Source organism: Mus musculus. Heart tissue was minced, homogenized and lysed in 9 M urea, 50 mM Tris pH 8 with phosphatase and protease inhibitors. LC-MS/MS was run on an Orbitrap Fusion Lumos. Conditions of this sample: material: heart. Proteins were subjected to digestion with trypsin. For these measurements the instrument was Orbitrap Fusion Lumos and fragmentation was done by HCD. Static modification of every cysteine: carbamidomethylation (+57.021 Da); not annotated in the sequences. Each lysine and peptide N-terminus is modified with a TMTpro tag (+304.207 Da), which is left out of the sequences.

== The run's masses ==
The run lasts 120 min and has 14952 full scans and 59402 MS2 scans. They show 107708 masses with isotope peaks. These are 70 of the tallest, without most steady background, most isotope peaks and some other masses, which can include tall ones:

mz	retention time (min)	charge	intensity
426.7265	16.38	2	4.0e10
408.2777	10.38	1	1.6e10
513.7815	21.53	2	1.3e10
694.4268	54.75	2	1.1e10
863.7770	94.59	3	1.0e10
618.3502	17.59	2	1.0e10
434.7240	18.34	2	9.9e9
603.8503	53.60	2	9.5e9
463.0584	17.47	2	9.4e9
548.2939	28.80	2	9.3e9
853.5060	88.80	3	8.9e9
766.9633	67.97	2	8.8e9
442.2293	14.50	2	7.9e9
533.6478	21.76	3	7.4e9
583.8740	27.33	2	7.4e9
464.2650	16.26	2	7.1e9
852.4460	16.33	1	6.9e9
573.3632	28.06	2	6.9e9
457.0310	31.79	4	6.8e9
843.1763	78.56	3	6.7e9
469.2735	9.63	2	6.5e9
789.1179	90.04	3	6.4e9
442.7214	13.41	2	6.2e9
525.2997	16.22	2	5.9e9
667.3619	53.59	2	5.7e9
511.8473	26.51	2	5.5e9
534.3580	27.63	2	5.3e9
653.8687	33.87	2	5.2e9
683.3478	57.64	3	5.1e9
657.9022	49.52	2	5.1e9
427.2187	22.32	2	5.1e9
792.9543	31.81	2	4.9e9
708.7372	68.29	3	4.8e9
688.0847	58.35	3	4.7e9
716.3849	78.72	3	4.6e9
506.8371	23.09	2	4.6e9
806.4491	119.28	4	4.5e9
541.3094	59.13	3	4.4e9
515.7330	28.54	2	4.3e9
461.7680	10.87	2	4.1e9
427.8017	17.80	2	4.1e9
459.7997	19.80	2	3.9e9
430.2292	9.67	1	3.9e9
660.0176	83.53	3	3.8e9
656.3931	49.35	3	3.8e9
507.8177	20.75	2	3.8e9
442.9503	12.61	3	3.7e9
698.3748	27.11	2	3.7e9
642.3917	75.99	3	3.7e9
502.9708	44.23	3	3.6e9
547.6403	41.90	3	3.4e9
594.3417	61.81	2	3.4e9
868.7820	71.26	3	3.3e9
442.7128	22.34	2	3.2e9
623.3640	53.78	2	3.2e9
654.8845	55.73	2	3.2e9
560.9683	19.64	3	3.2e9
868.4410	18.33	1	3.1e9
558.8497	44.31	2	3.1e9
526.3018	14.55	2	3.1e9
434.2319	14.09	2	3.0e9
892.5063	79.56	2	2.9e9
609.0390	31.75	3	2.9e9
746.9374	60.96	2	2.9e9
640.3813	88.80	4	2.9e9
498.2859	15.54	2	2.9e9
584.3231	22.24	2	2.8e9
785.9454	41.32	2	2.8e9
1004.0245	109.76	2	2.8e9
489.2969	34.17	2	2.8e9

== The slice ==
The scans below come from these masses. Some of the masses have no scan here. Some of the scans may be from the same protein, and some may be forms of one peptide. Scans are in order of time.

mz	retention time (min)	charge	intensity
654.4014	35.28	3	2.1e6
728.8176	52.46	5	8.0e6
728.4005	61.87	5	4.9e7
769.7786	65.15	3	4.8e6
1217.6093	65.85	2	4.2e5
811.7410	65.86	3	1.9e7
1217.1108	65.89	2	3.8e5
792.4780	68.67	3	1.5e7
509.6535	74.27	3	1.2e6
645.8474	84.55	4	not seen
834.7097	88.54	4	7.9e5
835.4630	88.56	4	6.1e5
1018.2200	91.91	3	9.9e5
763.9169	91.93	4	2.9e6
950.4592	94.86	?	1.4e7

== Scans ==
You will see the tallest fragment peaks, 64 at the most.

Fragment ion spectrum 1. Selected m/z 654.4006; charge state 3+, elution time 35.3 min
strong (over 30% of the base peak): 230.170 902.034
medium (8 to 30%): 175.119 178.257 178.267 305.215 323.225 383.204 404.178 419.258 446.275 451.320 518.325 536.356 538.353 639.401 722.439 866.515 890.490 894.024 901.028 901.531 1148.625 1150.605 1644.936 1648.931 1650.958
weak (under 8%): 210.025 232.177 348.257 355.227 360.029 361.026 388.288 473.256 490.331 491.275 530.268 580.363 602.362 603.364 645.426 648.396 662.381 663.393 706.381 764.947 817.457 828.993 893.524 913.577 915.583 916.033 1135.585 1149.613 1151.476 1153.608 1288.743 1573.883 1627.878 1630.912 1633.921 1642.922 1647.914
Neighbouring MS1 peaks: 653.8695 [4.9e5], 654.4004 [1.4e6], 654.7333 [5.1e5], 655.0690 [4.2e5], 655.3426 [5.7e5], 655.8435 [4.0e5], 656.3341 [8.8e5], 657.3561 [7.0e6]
Shortlist:
* NVGSLDKTSK (high, 99%)
Source protein: Iron-sulfur cluster assembly enzyme ISCU (Iscu, Q9D7P6)
Ion assignments: 451.320 = y1 +K; 538.353 = y2 +S; 639.401 = y3 +T; 536.356 = y4++ +K; 722.439 = y8++; 419.258 = b1 +N; 518.325 = b2 +V; 662.381 = b4 +GS; 890.490 = b6 +LD; 490.331 = a2; 648.396 = p-H2O+++; 305.215 = tag ion

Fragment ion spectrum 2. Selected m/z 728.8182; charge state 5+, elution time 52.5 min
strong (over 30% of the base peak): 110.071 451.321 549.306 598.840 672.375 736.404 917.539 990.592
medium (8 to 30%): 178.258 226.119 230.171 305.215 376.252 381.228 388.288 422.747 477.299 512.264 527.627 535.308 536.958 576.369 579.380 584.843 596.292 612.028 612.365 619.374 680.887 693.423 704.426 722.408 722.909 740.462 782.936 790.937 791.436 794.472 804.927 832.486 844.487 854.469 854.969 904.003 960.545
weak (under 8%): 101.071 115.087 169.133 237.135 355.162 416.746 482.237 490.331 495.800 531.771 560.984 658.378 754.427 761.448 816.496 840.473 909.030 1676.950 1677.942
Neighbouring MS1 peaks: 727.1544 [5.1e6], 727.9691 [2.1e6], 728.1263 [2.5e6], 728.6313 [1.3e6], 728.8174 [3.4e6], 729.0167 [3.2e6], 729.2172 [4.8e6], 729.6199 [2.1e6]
Shortlist:
* ATVQGAQHVFQHVVPQEGKPVTNQK (high, 99%)
Source protein: Bleomycin hydrolase (Blmh, Q8R016)
Ion assignments: 451.321 = y1 +K; 579.380 = y2 +Q; 693.423 = y3 +N; 794.472 = y4 +T; 990.592 = y6 +PV; 495.800 = y6++; 740.462 = y8++ +GK; 917.539 = y11++ +PQE; 612.028 = y11+++; 376.252 = b1 +A; 477.299 = b2 +T; 576.369 = b3 +V; 704.426 = b4 +Q; 761.448 = b5 +G; 832.486 = b6 +A; 960.545 = b7 +Q; 549.306 = b8++ +H; 598.840 = b9++ +V; 672.375 = b10++ +F; 736.404 = b11++ +Q; 804.927 = b12++ +H; 536.958 = b12+++; 854.469 = b13++ +V; 904.003 = b14++ +V; 909.030 = y11-NH3++; 226.119 = int. PQ; 237.135 = int. HV; 355.162 = int. PQE; 490.331 = int. GK; 512.264 = int. QHVF; 619.374 = int. EGK; 844.487 = int. PQEGK; 101.071 = Imm-Q; 110.071 = Imm-H; 305.215 = tag ion; 612.365 = y11+++ isotope; 854.969 = b13++ isotope

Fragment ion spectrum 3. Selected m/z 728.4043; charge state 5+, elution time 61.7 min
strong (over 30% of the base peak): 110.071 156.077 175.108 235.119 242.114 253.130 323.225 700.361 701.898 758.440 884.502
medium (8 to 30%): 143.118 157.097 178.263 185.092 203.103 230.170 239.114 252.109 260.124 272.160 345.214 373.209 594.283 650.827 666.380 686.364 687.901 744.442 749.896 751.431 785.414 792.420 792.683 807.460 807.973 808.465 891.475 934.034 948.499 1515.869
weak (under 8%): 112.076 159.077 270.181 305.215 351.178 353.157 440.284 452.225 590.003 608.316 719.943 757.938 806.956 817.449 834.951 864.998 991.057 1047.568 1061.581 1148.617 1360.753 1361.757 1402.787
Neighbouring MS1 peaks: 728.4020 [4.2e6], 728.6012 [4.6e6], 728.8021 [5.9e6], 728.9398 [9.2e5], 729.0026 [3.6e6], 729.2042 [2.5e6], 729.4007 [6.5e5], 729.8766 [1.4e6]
Shortlist:
* SQGGVQPIPSQGGKLEIAGTVVGHWAGSRR (very low, 25%)
* EAESLLLAGVEVPEPVFFCTIEPPSVAK isolated at M+1 (very low, 25%)
Ion assignments for the first candidate: 110.071 = Imm-H; 305.215 = tag ion

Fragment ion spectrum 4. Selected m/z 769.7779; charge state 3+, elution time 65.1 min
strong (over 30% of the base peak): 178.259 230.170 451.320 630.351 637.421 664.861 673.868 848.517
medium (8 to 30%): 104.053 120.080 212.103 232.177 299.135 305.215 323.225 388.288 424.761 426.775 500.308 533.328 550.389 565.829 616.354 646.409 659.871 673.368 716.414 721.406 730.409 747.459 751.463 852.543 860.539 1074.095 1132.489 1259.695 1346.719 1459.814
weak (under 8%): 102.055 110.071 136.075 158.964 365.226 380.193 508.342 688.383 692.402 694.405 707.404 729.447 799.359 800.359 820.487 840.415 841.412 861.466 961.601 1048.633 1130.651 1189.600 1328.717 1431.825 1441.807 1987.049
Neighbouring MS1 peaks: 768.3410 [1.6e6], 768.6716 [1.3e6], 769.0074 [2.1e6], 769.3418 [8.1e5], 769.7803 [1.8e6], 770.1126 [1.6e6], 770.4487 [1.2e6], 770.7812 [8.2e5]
Shortlist:
* KDFMESLPNSVK (high, 99%)
Source protein: Nucleosome assembly protein 1-like 5 (Nap1l5, Q9JJF0)
Ion assignments: 451.320 = y1 +K; 550.389 = y2 +V; 637.421 = y3 +S; 751.463 = y4 +N; 848.517 = y5 +P; 424.761 = y5++; 961.601 = y6 +L; 1048.633 = y7 +S; 852.543 = b2 +KD; 426.775 = b2++; 500.308 = b3++ +F; 1130.651 = b4 +M; 565.829 = b4++; 1259.695 = b5 +E; 630.351 = b5++; 1346.719 = b6 +S; 673.868 = b6++; 1459.814 = b7 +L; 730.409 = b7++; 1328.717 = b6-H2O; 664.861 = b6-H2O++; 1441.807 = b7-H2O; 721.406 = b7-H2O++; 1431.825 = a7; 212.103 = int. PN; 299.135 = int. PNS; 102.055 = Imm-E; 104.053 = Imm-M; 120.080 = Imm-F; 305.215 = tag ion

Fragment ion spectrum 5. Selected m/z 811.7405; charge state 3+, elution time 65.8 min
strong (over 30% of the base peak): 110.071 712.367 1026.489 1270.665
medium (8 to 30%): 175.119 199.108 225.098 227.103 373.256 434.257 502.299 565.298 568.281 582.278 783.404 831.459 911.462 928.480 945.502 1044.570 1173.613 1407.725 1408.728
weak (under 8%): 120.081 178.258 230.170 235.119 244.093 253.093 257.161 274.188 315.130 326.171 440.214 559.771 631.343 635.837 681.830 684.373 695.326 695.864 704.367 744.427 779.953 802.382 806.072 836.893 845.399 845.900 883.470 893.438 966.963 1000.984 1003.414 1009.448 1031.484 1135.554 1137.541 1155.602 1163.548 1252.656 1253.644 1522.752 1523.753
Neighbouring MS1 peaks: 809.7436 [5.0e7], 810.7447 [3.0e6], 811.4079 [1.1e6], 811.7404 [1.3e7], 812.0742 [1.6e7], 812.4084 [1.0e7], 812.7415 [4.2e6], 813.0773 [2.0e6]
Shortlist:
* EMFAQDHPEVNSLEEVVR (high, 99%)
Source protein: NADP-dependent malic enzyme, mitochondrial (Me3, Q8BMF3)
Ion assignments: 175.119 = y1 +R; 274.188 = y2 +V; 373.256 = y3 +V; 502.299 = y4 +E; 631.343 = y5 +E; 744.427 = y6 +L; 831.459 = y7 +S; 945.502 = y8 +N; 1044.570 = y9 +V; 1173.613 = y10 +E; 1270.665 = y11 +P; 635.837 = y11++; 1407.725 = y12 +H; 704.367 = y12++; 1522.752 = y13 +D; 434.257 = b1 +E; 565.298 = b2 +M; 712.367 = b3 +F; 783.404 = b4 +A; 911.462 = b5 +Q; 1026.489 = b6 +D; 1163.548 = b7 +H; 582.278 = b7++; 695.326 = b9++ +PE; 845.399 = b12++ +VNS; 257.161 = y2-NH3; 928.480 = y8-NH3; 1155.602 = y10-H2O; 1252.656 = y11-H2O; 1253.644 = y11-NH3; 684.373 = a3; 883.470 = a5; 1135.554 = a7; 806.072 = p-NH3+++; 199.108 = int. PE-CO; 225.098 = int. DH-CO; 227.103 = int. PE; 235.119 = int. HP; 244.093 = int. QD; 253.093 = int. DH; 315.130 = int. AQD; 326.171 = int. PEV; 440.214 = int. PEVN; 110.071 = Imm-H; 120.081 = Imm-F; 845.900 = b12++ isotope; 1408.728 = y12 isotope; 1523.753 = y13 isotope

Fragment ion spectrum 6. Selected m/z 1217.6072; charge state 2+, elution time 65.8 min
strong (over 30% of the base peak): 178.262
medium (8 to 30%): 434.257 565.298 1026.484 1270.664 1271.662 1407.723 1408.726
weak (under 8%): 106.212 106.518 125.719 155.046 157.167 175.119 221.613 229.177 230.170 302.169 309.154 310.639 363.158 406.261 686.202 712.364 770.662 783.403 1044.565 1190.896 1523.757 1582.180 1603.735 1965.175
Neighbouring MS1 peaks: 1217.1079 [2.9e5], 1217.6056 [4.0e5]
Shortlist:
* EMFAQDHPEVNSLEEVVR isolated at M+1 (fairly high, 90%)
Source protein: NADP-dependent malic enzyme, mitochondrial (Me3, Q8BMF3)
Ion assignments: 175.119 = y1 +R; 1044.565 = y9; 1270.664 = y11 +PE; 1407.723 = y12 +H; 434.257 = b1 +E; 565.298 = b2 +M; 712.364 = b3 +F; 783.403 = b4 +A; 1026.484 = b6 +QD; 406.261 = a1; 1271.662 = y11 isotope; 1408.726 = y12 isotope

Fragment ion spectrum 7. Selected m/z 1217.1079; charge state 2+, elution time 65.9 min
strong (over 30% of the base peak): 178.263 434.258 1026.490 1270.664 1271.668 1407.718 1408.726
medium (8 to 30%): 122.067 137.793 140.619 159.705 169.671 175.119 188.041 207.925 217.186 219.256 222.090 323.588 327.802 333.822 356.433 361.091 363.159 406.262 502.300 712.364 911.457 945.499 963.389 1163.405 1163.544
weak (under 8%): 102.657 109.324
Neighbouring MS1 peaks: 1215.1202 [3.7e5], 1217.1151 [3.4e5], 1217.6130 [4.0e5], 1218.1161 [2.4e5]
The same neutral mass as scan 5, in a different charge state and at about the same time. Recurring here: scan 5's b5, b6, b7, y1, y4, y8, y11 and y12.
Shortlist:
* EMFAQDHPEVNSLEEVVR (fairly high, 90%)
Source protein: NADP-dependent malic enzyme, mitochondrial (Me3, Q8BMF3)
Ion assignments: 175.119 = y1 +R; 502.300 = y4 +EVV; 945.499 = y8; 1270.664 = y11 +PEV; 1407.718 = y12 +H; 434.258 = b1 +E; 712.364 = b3 +MF; 911.457 = b5 +AQ; 1026.490 = b6 +D; 1163.544 = b7 +H; 406.262 = a1; 1271.668 = y11 isotope; 1408.726 = y12 isotope

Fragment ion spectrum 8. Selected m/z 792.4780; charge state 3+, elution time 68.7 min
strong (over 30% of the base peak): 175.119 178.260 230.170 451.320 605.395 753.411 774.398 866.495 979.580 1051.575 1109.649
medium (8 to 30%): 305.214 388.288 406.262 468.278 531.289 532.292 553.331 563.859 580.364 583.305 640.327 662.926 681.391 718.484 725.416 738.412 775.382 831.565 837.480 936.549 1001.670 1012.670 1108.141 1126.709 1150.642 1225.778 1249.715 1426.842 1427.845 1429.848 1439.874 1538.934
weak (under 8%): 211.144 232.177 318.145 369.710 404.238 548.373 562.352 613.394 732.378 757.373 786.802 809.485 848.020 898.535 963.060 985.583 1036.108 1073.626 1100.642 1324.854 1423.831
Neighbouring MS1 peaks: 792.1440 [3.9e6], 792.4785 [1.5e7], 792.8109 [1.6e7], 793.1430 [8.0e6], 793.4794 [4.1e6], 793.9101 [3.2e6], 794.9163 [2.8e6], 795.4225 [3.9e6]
Shortlist:
* TFQGVVDVVNKEK (high, 99%)
Source protein: Ribosome-releasing factor 2, mitochondrial (Gfm2, Q8R2Q4)
Ion assignments: 451.320 = y1 +K; 580.364 = y2 +E; 1012.670 = y3 +K; 1126.709 = y4 +N; 563.859 = y4++; 1225.778 = y5 +V; 613.394 = y5++; 1324.854 = y6 +V; 662.926 = y6++; 1439.874 = y7 +D; 1538.934 = y8 +V; 848.020 = y10++ +GV; 985.583 = y12++ +FQ; 406.262 = b1 +T; 553.331 = b2 +F; 681.391 = b3 +Q; 738.412 = b4 +G; 837.480 = b5 +V; 936.549 = b6 +V; 1051.575 = b7 +D; 1150.642 = b8 +V; 1249.715 = b9 +V; 898.535 = b11++ +NK; 963.060 = b12++ +E; 562.352 = y2-H2O; 809.485 = a5; 786.802 = p-NH3+++; 305.214 = tag ion
Probable second peptide in the scan: YDGIILPGK, charge 2, m/z 792.49; its peaks: 583.305 = b2; 605.395 = y3; 640.327 = b3; 718.484 = y4; 753.411 = b4; 831.565 = y5; 866.495 = b5; 979.580 = b6; 1001.670 = y7

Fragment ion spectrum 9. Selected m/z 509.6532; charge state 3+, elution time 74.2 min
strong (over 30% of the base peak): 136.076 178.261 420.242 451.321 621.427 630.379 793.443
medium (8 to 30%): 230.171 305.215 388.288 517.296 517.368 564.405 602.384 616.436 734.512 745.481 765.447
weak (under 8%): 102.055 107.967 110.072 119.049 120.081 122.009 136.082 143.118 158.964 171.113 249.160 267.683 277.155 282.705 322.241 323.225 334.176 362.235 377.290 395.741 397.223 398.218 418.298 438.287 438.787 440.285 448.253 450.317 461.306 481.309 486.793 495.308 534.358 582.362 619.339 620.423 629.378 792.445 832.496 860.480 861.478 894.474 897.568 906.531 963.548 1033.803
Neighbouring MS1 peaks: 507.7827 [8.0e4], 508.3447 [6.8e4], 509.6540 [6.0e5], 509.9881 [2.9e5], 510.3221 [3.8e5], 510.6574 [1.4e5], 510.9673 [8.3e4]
Shortlist:
* DPLYIGLK (high, 99%)
Source protein: NADP-dependent malic enzyme, mitochondrial (Me3, Q8BMF3)
Ion assignments: 451.321 = y1 +K; 564.405 = y2 +L; 282.705 = y2++; 621.427 = y3 +G; 734.512 = y4 +I; 897.568 = y5 +Y; 420.242 = b1 +D; 517.296 = b2 +P; 630.379 = b3 +L; 793.443 = b4 +Y; 906.531 = b5 +I; 963.548 = b6 +G; 602.384 = a3; 765.447 = a4; 143.118 = int. IG-CO; 171.113 = int. IG; 249.160 = int. LY-CO; 277.155 = int. LY; 334.176 = int. YIG; 136.076 = Imm-Y; 305.215 = tag ion

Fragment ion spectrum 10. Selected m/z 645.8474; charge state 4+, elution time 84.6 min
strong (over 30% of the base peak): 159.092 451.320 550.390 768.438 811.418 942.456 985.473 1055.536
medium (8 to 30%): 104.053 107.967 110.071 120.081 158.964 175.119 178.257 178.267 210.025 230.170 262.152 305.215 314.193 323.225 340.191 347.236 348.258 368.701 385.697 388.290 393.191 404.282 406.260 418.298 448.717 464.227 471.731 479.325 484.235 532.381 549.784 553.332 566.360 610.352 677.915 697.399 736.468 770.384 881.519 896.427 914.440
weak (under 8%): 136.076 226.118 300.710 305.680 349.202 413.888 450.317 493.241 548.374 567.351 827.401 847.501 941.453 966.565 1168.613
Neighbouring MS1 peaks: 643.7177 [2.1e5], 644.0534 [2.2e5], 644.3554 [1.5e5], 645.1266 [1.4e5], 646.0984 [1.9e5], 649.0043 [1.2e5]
Shortlist:
* TFGCGSAIASSSLATEWVK (high, 99%)
Source protein: Iron-sulfur cluster assembly enzyme ISCU (Iscu, Q9D7P6)
Ion assignments: 451.320 = y1 +K; 550.390 = y2 +V; 736.468 = y3 +W; 966.565 = y5 +TE; 406.260 = b1 +T; 553.332 = b2 +F; 610.352 = b3 +G; 770.384 = b4 +C; 827.401 = b5 +G; 914.440 = b6 +S; 985.473 = b7 +A; 532.381 = y2-H2O; 847.501 = y4-H2O; 896.427 = b6-H2O; 120.081 = Imm-F; 159.092 = Imm-W; 305.215 = tag ion

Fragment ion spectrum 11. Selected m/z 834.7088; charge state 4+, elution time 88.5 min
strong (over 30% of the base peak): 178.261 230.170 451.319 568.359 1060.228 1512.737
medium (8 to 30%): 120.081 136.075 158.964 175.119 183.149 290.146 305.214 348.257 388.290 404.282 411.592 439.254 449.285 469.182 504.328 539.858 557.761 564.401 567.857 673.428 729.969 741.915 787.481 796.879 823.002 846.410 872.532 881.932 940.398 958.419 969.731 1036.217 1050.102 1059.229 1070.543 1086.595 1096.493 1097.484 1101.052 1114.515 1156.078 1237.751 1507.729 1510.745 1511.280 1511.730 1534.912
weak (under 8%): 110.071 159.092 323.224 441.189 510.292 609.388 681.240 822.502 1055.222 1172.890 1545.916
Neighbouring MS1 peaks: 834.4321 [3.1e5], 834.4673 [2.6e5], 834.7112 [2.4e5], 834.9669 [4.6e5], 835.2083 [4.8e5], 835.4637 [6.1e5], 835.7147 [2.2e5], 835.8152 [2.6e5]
Shortlist:
* NKGVQPLLDAVTTYLPSPEEREDR (fairly high, 90%)
Source protein: Ribosome-releasing factor 2, mitochondrial (Gfm2, Q8R2Q4)
Ion assignments: 175.119 = y1 +R; 290.146 = y2 +D; 1114.515 = y9; 557.761 = y9++; 796.879 = y13++; 846.410 = y14++ +V; 881.932 = y15++ +A; 1101.052 = y19++; 504.328 = b4++; 568.359 = b5++ +Q; 673.428 = b7++ +PL; 729.969 = b8++ +L; 787.481 = b9++ +D; 823.002 = b10++ +A; 872.532 = b11++ +V; 1096.493 = y9-H2O; 1097.484 = y9-NH3; 1156.078 = y20-H2O++; 439.254 = int. PLLD; 510.292 = int. PLLDA; 136.075 = Imm-Y; 305.214 = tag ion

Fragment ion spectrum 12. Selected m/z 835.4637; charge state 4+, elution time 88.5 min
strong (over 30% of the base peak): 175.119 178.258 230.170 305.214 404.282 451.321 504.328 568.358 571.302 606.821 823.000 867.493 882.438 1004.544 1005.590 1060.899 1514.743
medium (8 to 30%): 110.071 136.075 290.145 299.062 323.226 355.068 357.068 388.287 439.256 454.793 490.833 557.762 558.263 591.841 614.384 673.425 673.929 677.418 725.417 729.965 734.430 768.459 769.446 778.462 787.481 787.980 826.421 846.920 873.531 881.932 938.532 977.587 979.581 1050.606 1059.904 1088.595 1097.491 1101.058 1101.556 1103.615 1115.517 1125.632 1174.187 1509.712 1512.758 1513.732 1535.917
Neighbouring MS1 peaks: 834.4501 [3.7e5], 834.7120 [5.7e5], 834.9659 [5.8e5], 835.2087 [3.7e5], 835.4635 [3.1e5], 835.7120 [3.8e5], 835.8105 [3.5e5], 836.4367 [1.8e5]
Shortlist:
* NKGVQPLLDAVTTYLPSPEEREDR isolated at M+3 (fairly high, 90%)
Source protein: Ribosome-releasing factor 2, mitochondrial (Gfm2, Q8R2Q4)
Ion assignments: 175.119 = y1 +R; 290.145 = y2 +D; 557.762 = y9++; 881.932 = y15++; 1101.058 = y19++; 454.793 = b3++ +NKG; 504.328 = b4++ +V; 568.358 = b5++ +Q; 673.425 = b7++ +PL; 729.965 = b8++ +L; 787.481 = b9++ +D; 823.000 = b10++ +A; 558.263 = y4-NH3; 1097.491 = y9-NH3; 439.256 = int. PLLD; 136.075 = Imm-Y; 305.214 = tag ion; 673.929 = b7++ isotope; 787.980 = b9++ isotope; 882.438 = y15++ isotope; 1101.556 = y19++ isotope

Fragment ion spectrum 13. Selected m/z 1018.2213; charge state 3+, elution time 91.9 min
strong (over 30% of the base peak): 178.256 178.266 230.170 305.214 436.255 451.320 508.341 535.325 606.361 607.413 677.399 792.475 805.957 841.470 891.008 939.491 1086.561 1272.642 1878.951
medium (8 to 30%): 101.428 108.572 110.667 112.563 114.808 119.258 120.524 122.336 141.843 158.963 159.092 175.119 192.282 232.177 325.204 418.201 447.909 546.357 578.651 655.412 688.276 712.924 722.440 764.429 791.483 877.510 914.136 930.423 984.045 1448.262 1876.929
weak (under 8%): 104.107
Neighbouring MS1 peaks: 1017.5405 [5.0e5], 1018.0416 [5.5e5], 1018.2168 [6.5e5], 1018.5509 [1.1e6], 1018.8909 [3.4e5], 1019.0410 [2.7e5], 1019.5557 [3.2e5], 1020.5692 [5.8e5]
Shortlist:
* MVAASIKDGEAVWFGCDVGK (high, 99%)
Source protein: Bleomycin hydrolase (Blmh, Q8R016)
Ion assignments: 451.320 = y1 +K; 508.341 = y2 +G; 607.413 = y3 +V; 722.440 = y4 +D; 939.491 = y6 +GC; 1086.561 = y7 +F; 1272.642 = y8 +W; 436.255 = b1 +M; 535.325 = b2 +V; 606.361 = b3 +A; 677.399 = b4 +A; 764.429 = b5 +S; 877.510 = b6 +I; 655.412 = b7++ +K; 712.924 = b8++ +D; 805.957 = b10++ +GE; 841.470 = b11++ +A; 891.008 = b12++ +V; 984.045 = b13++ +W; 159.092 = Imm-W; 305.214 = tag ion

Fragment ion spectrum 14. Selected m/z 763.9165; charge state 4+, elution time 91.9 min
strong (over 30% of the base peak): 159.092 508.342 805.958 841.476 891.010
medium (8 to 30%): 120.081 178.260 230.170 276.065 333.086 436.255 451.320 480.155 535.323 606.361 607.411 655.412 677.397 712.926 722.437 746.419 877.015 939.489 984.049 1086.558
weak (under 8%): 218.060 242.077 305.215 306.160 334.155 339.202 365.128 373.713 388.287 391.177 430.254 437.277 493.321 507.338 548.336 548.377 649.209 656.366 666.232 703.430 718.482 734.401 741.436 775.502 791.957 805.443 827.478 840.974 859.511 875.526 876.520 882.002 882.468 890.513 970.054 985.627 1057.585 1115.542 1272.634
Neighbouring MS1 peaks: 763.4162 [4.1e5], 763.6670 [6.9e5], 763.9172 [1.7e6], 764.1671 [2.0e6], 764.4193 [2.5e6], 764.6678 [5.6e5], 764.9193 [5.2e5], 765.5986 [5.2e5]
The same neutral mass as scan 13, in a different charge state and at about the same time. Shared peaks include that scan's b13++, y1, y2, y3, y4, y6, y7 and y8.
Shortlist:
* MVAASIKDGEAVWFGCDVGK (high, 99%)
Source protein: Bleomycin hydrolase (Blmh, Q8R016)
Ion assignments: 451.320 = y1 +K; 508.342 = y2 +G; 607.411 = y3 +V; 722.437 = y4 +D; 882.468 = y5 +C; 939.489 = y6 +G; 1086.558 = y7 +F; 1272.634 = y8 +W; 436.255 = b1 +M; 535.323 = b2 +V; 606.361 = b3 +A; 677.397 = b4 +A; 655.412 = b7++ +SIK; 712.926 = b8++ +D; 741.436 = b9++ +G; 805.958 = b10++ +E; 841.476 = b11++ +A; 891.010 = b12++ +V; 984.049 = b13++ +W; 1057.585 = b14++ +F; 746.419 = b5-H2O; 859.511 = b6-H2O; 882.002 = b12-H2O++; 218.060 = int. GC; 276.065 = int. CD; 306.160 = int. WF-CO; 333.086 = int. GCD; 334.155 = int. WF; 365.128 = int. FGC; 391.177 = int. WFG; 480.155 = int. FGCD; 548.336 = int. KD; 734.401 = int. KDGE; 120.081 = Imm-F; 159.092 = Imm-W; 305.215 = tag ion

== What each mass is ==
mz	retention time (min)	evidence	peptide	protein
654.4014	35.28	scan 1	NVGSLDKTSK	Iscu
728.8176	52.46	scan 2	ATVQGAQHVFQHVVPQEGKPVTNQK	Blmh
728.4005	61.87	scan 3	SQGGVQPIPSQGGKLEIAGTVVGHWAGSRR (only a guess)	-
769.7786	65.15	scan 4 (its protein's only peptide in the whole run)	KDFMESLPNSVK	Nap1l5 (rests on one peptide)
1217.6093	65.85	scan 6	EMFAQDHPEVNSLEEVVR isolated at M+1	Me3
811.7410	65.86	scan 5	EMFAQDHPEVNSLEEVVR	Me3
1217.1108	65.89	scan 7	EMFAQDHPEVNSLEEVVR	Me3
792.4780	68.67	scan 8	TFQGVVDVVNKEK	Gfm2
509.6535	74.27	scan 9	DPLYIGLK	Me3
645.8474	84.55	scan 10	TFGCGSAIASSSLATEWVK	Iscu
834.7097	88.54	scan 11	NKGVQPLLDAVTTYLPSPEEREDR	Gfm2
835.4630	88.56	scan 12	NKGVQPLLDAVTTYLPSPEEREDR isolated at M+3	Gfm2
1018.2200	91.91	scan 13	MVAASIKDGEAVWFGCDVGK	Blmh
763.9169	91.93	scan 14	MVAASIKDGEAVWFGCDVGK	Blmh
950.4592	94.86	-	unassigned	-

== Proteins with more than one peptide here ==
- Scans 1 and 10: 2 peptides of Iron-sulfur cluster assembly enzyme ISCU (Iscu, Q9D7P6). These scans cover residues 49-58 and 93-111 of its 168 residues.
- Scans 2, 13 and 14: 2 peptides of Bleomycin hydrolase (Blmh, Q8R016). These scans cover residues 44-68 and 311-330 of its 455 residues.
- Scans 5, 6, 7 and 9: 2 peptides of NADP-dependent malic enzyme, mitochondrial (Me3, Q8BMF3). These scans cover residues 240-247 and 387-404 of its 604 residues.
- Scans 8, 11 and 12: 2 peptides of Ribosome-releasing factor 2, mitochondrial (Gfm2, Q8R2Q4). These scans cover residues 231-243 and 335-358 of its 779 residues.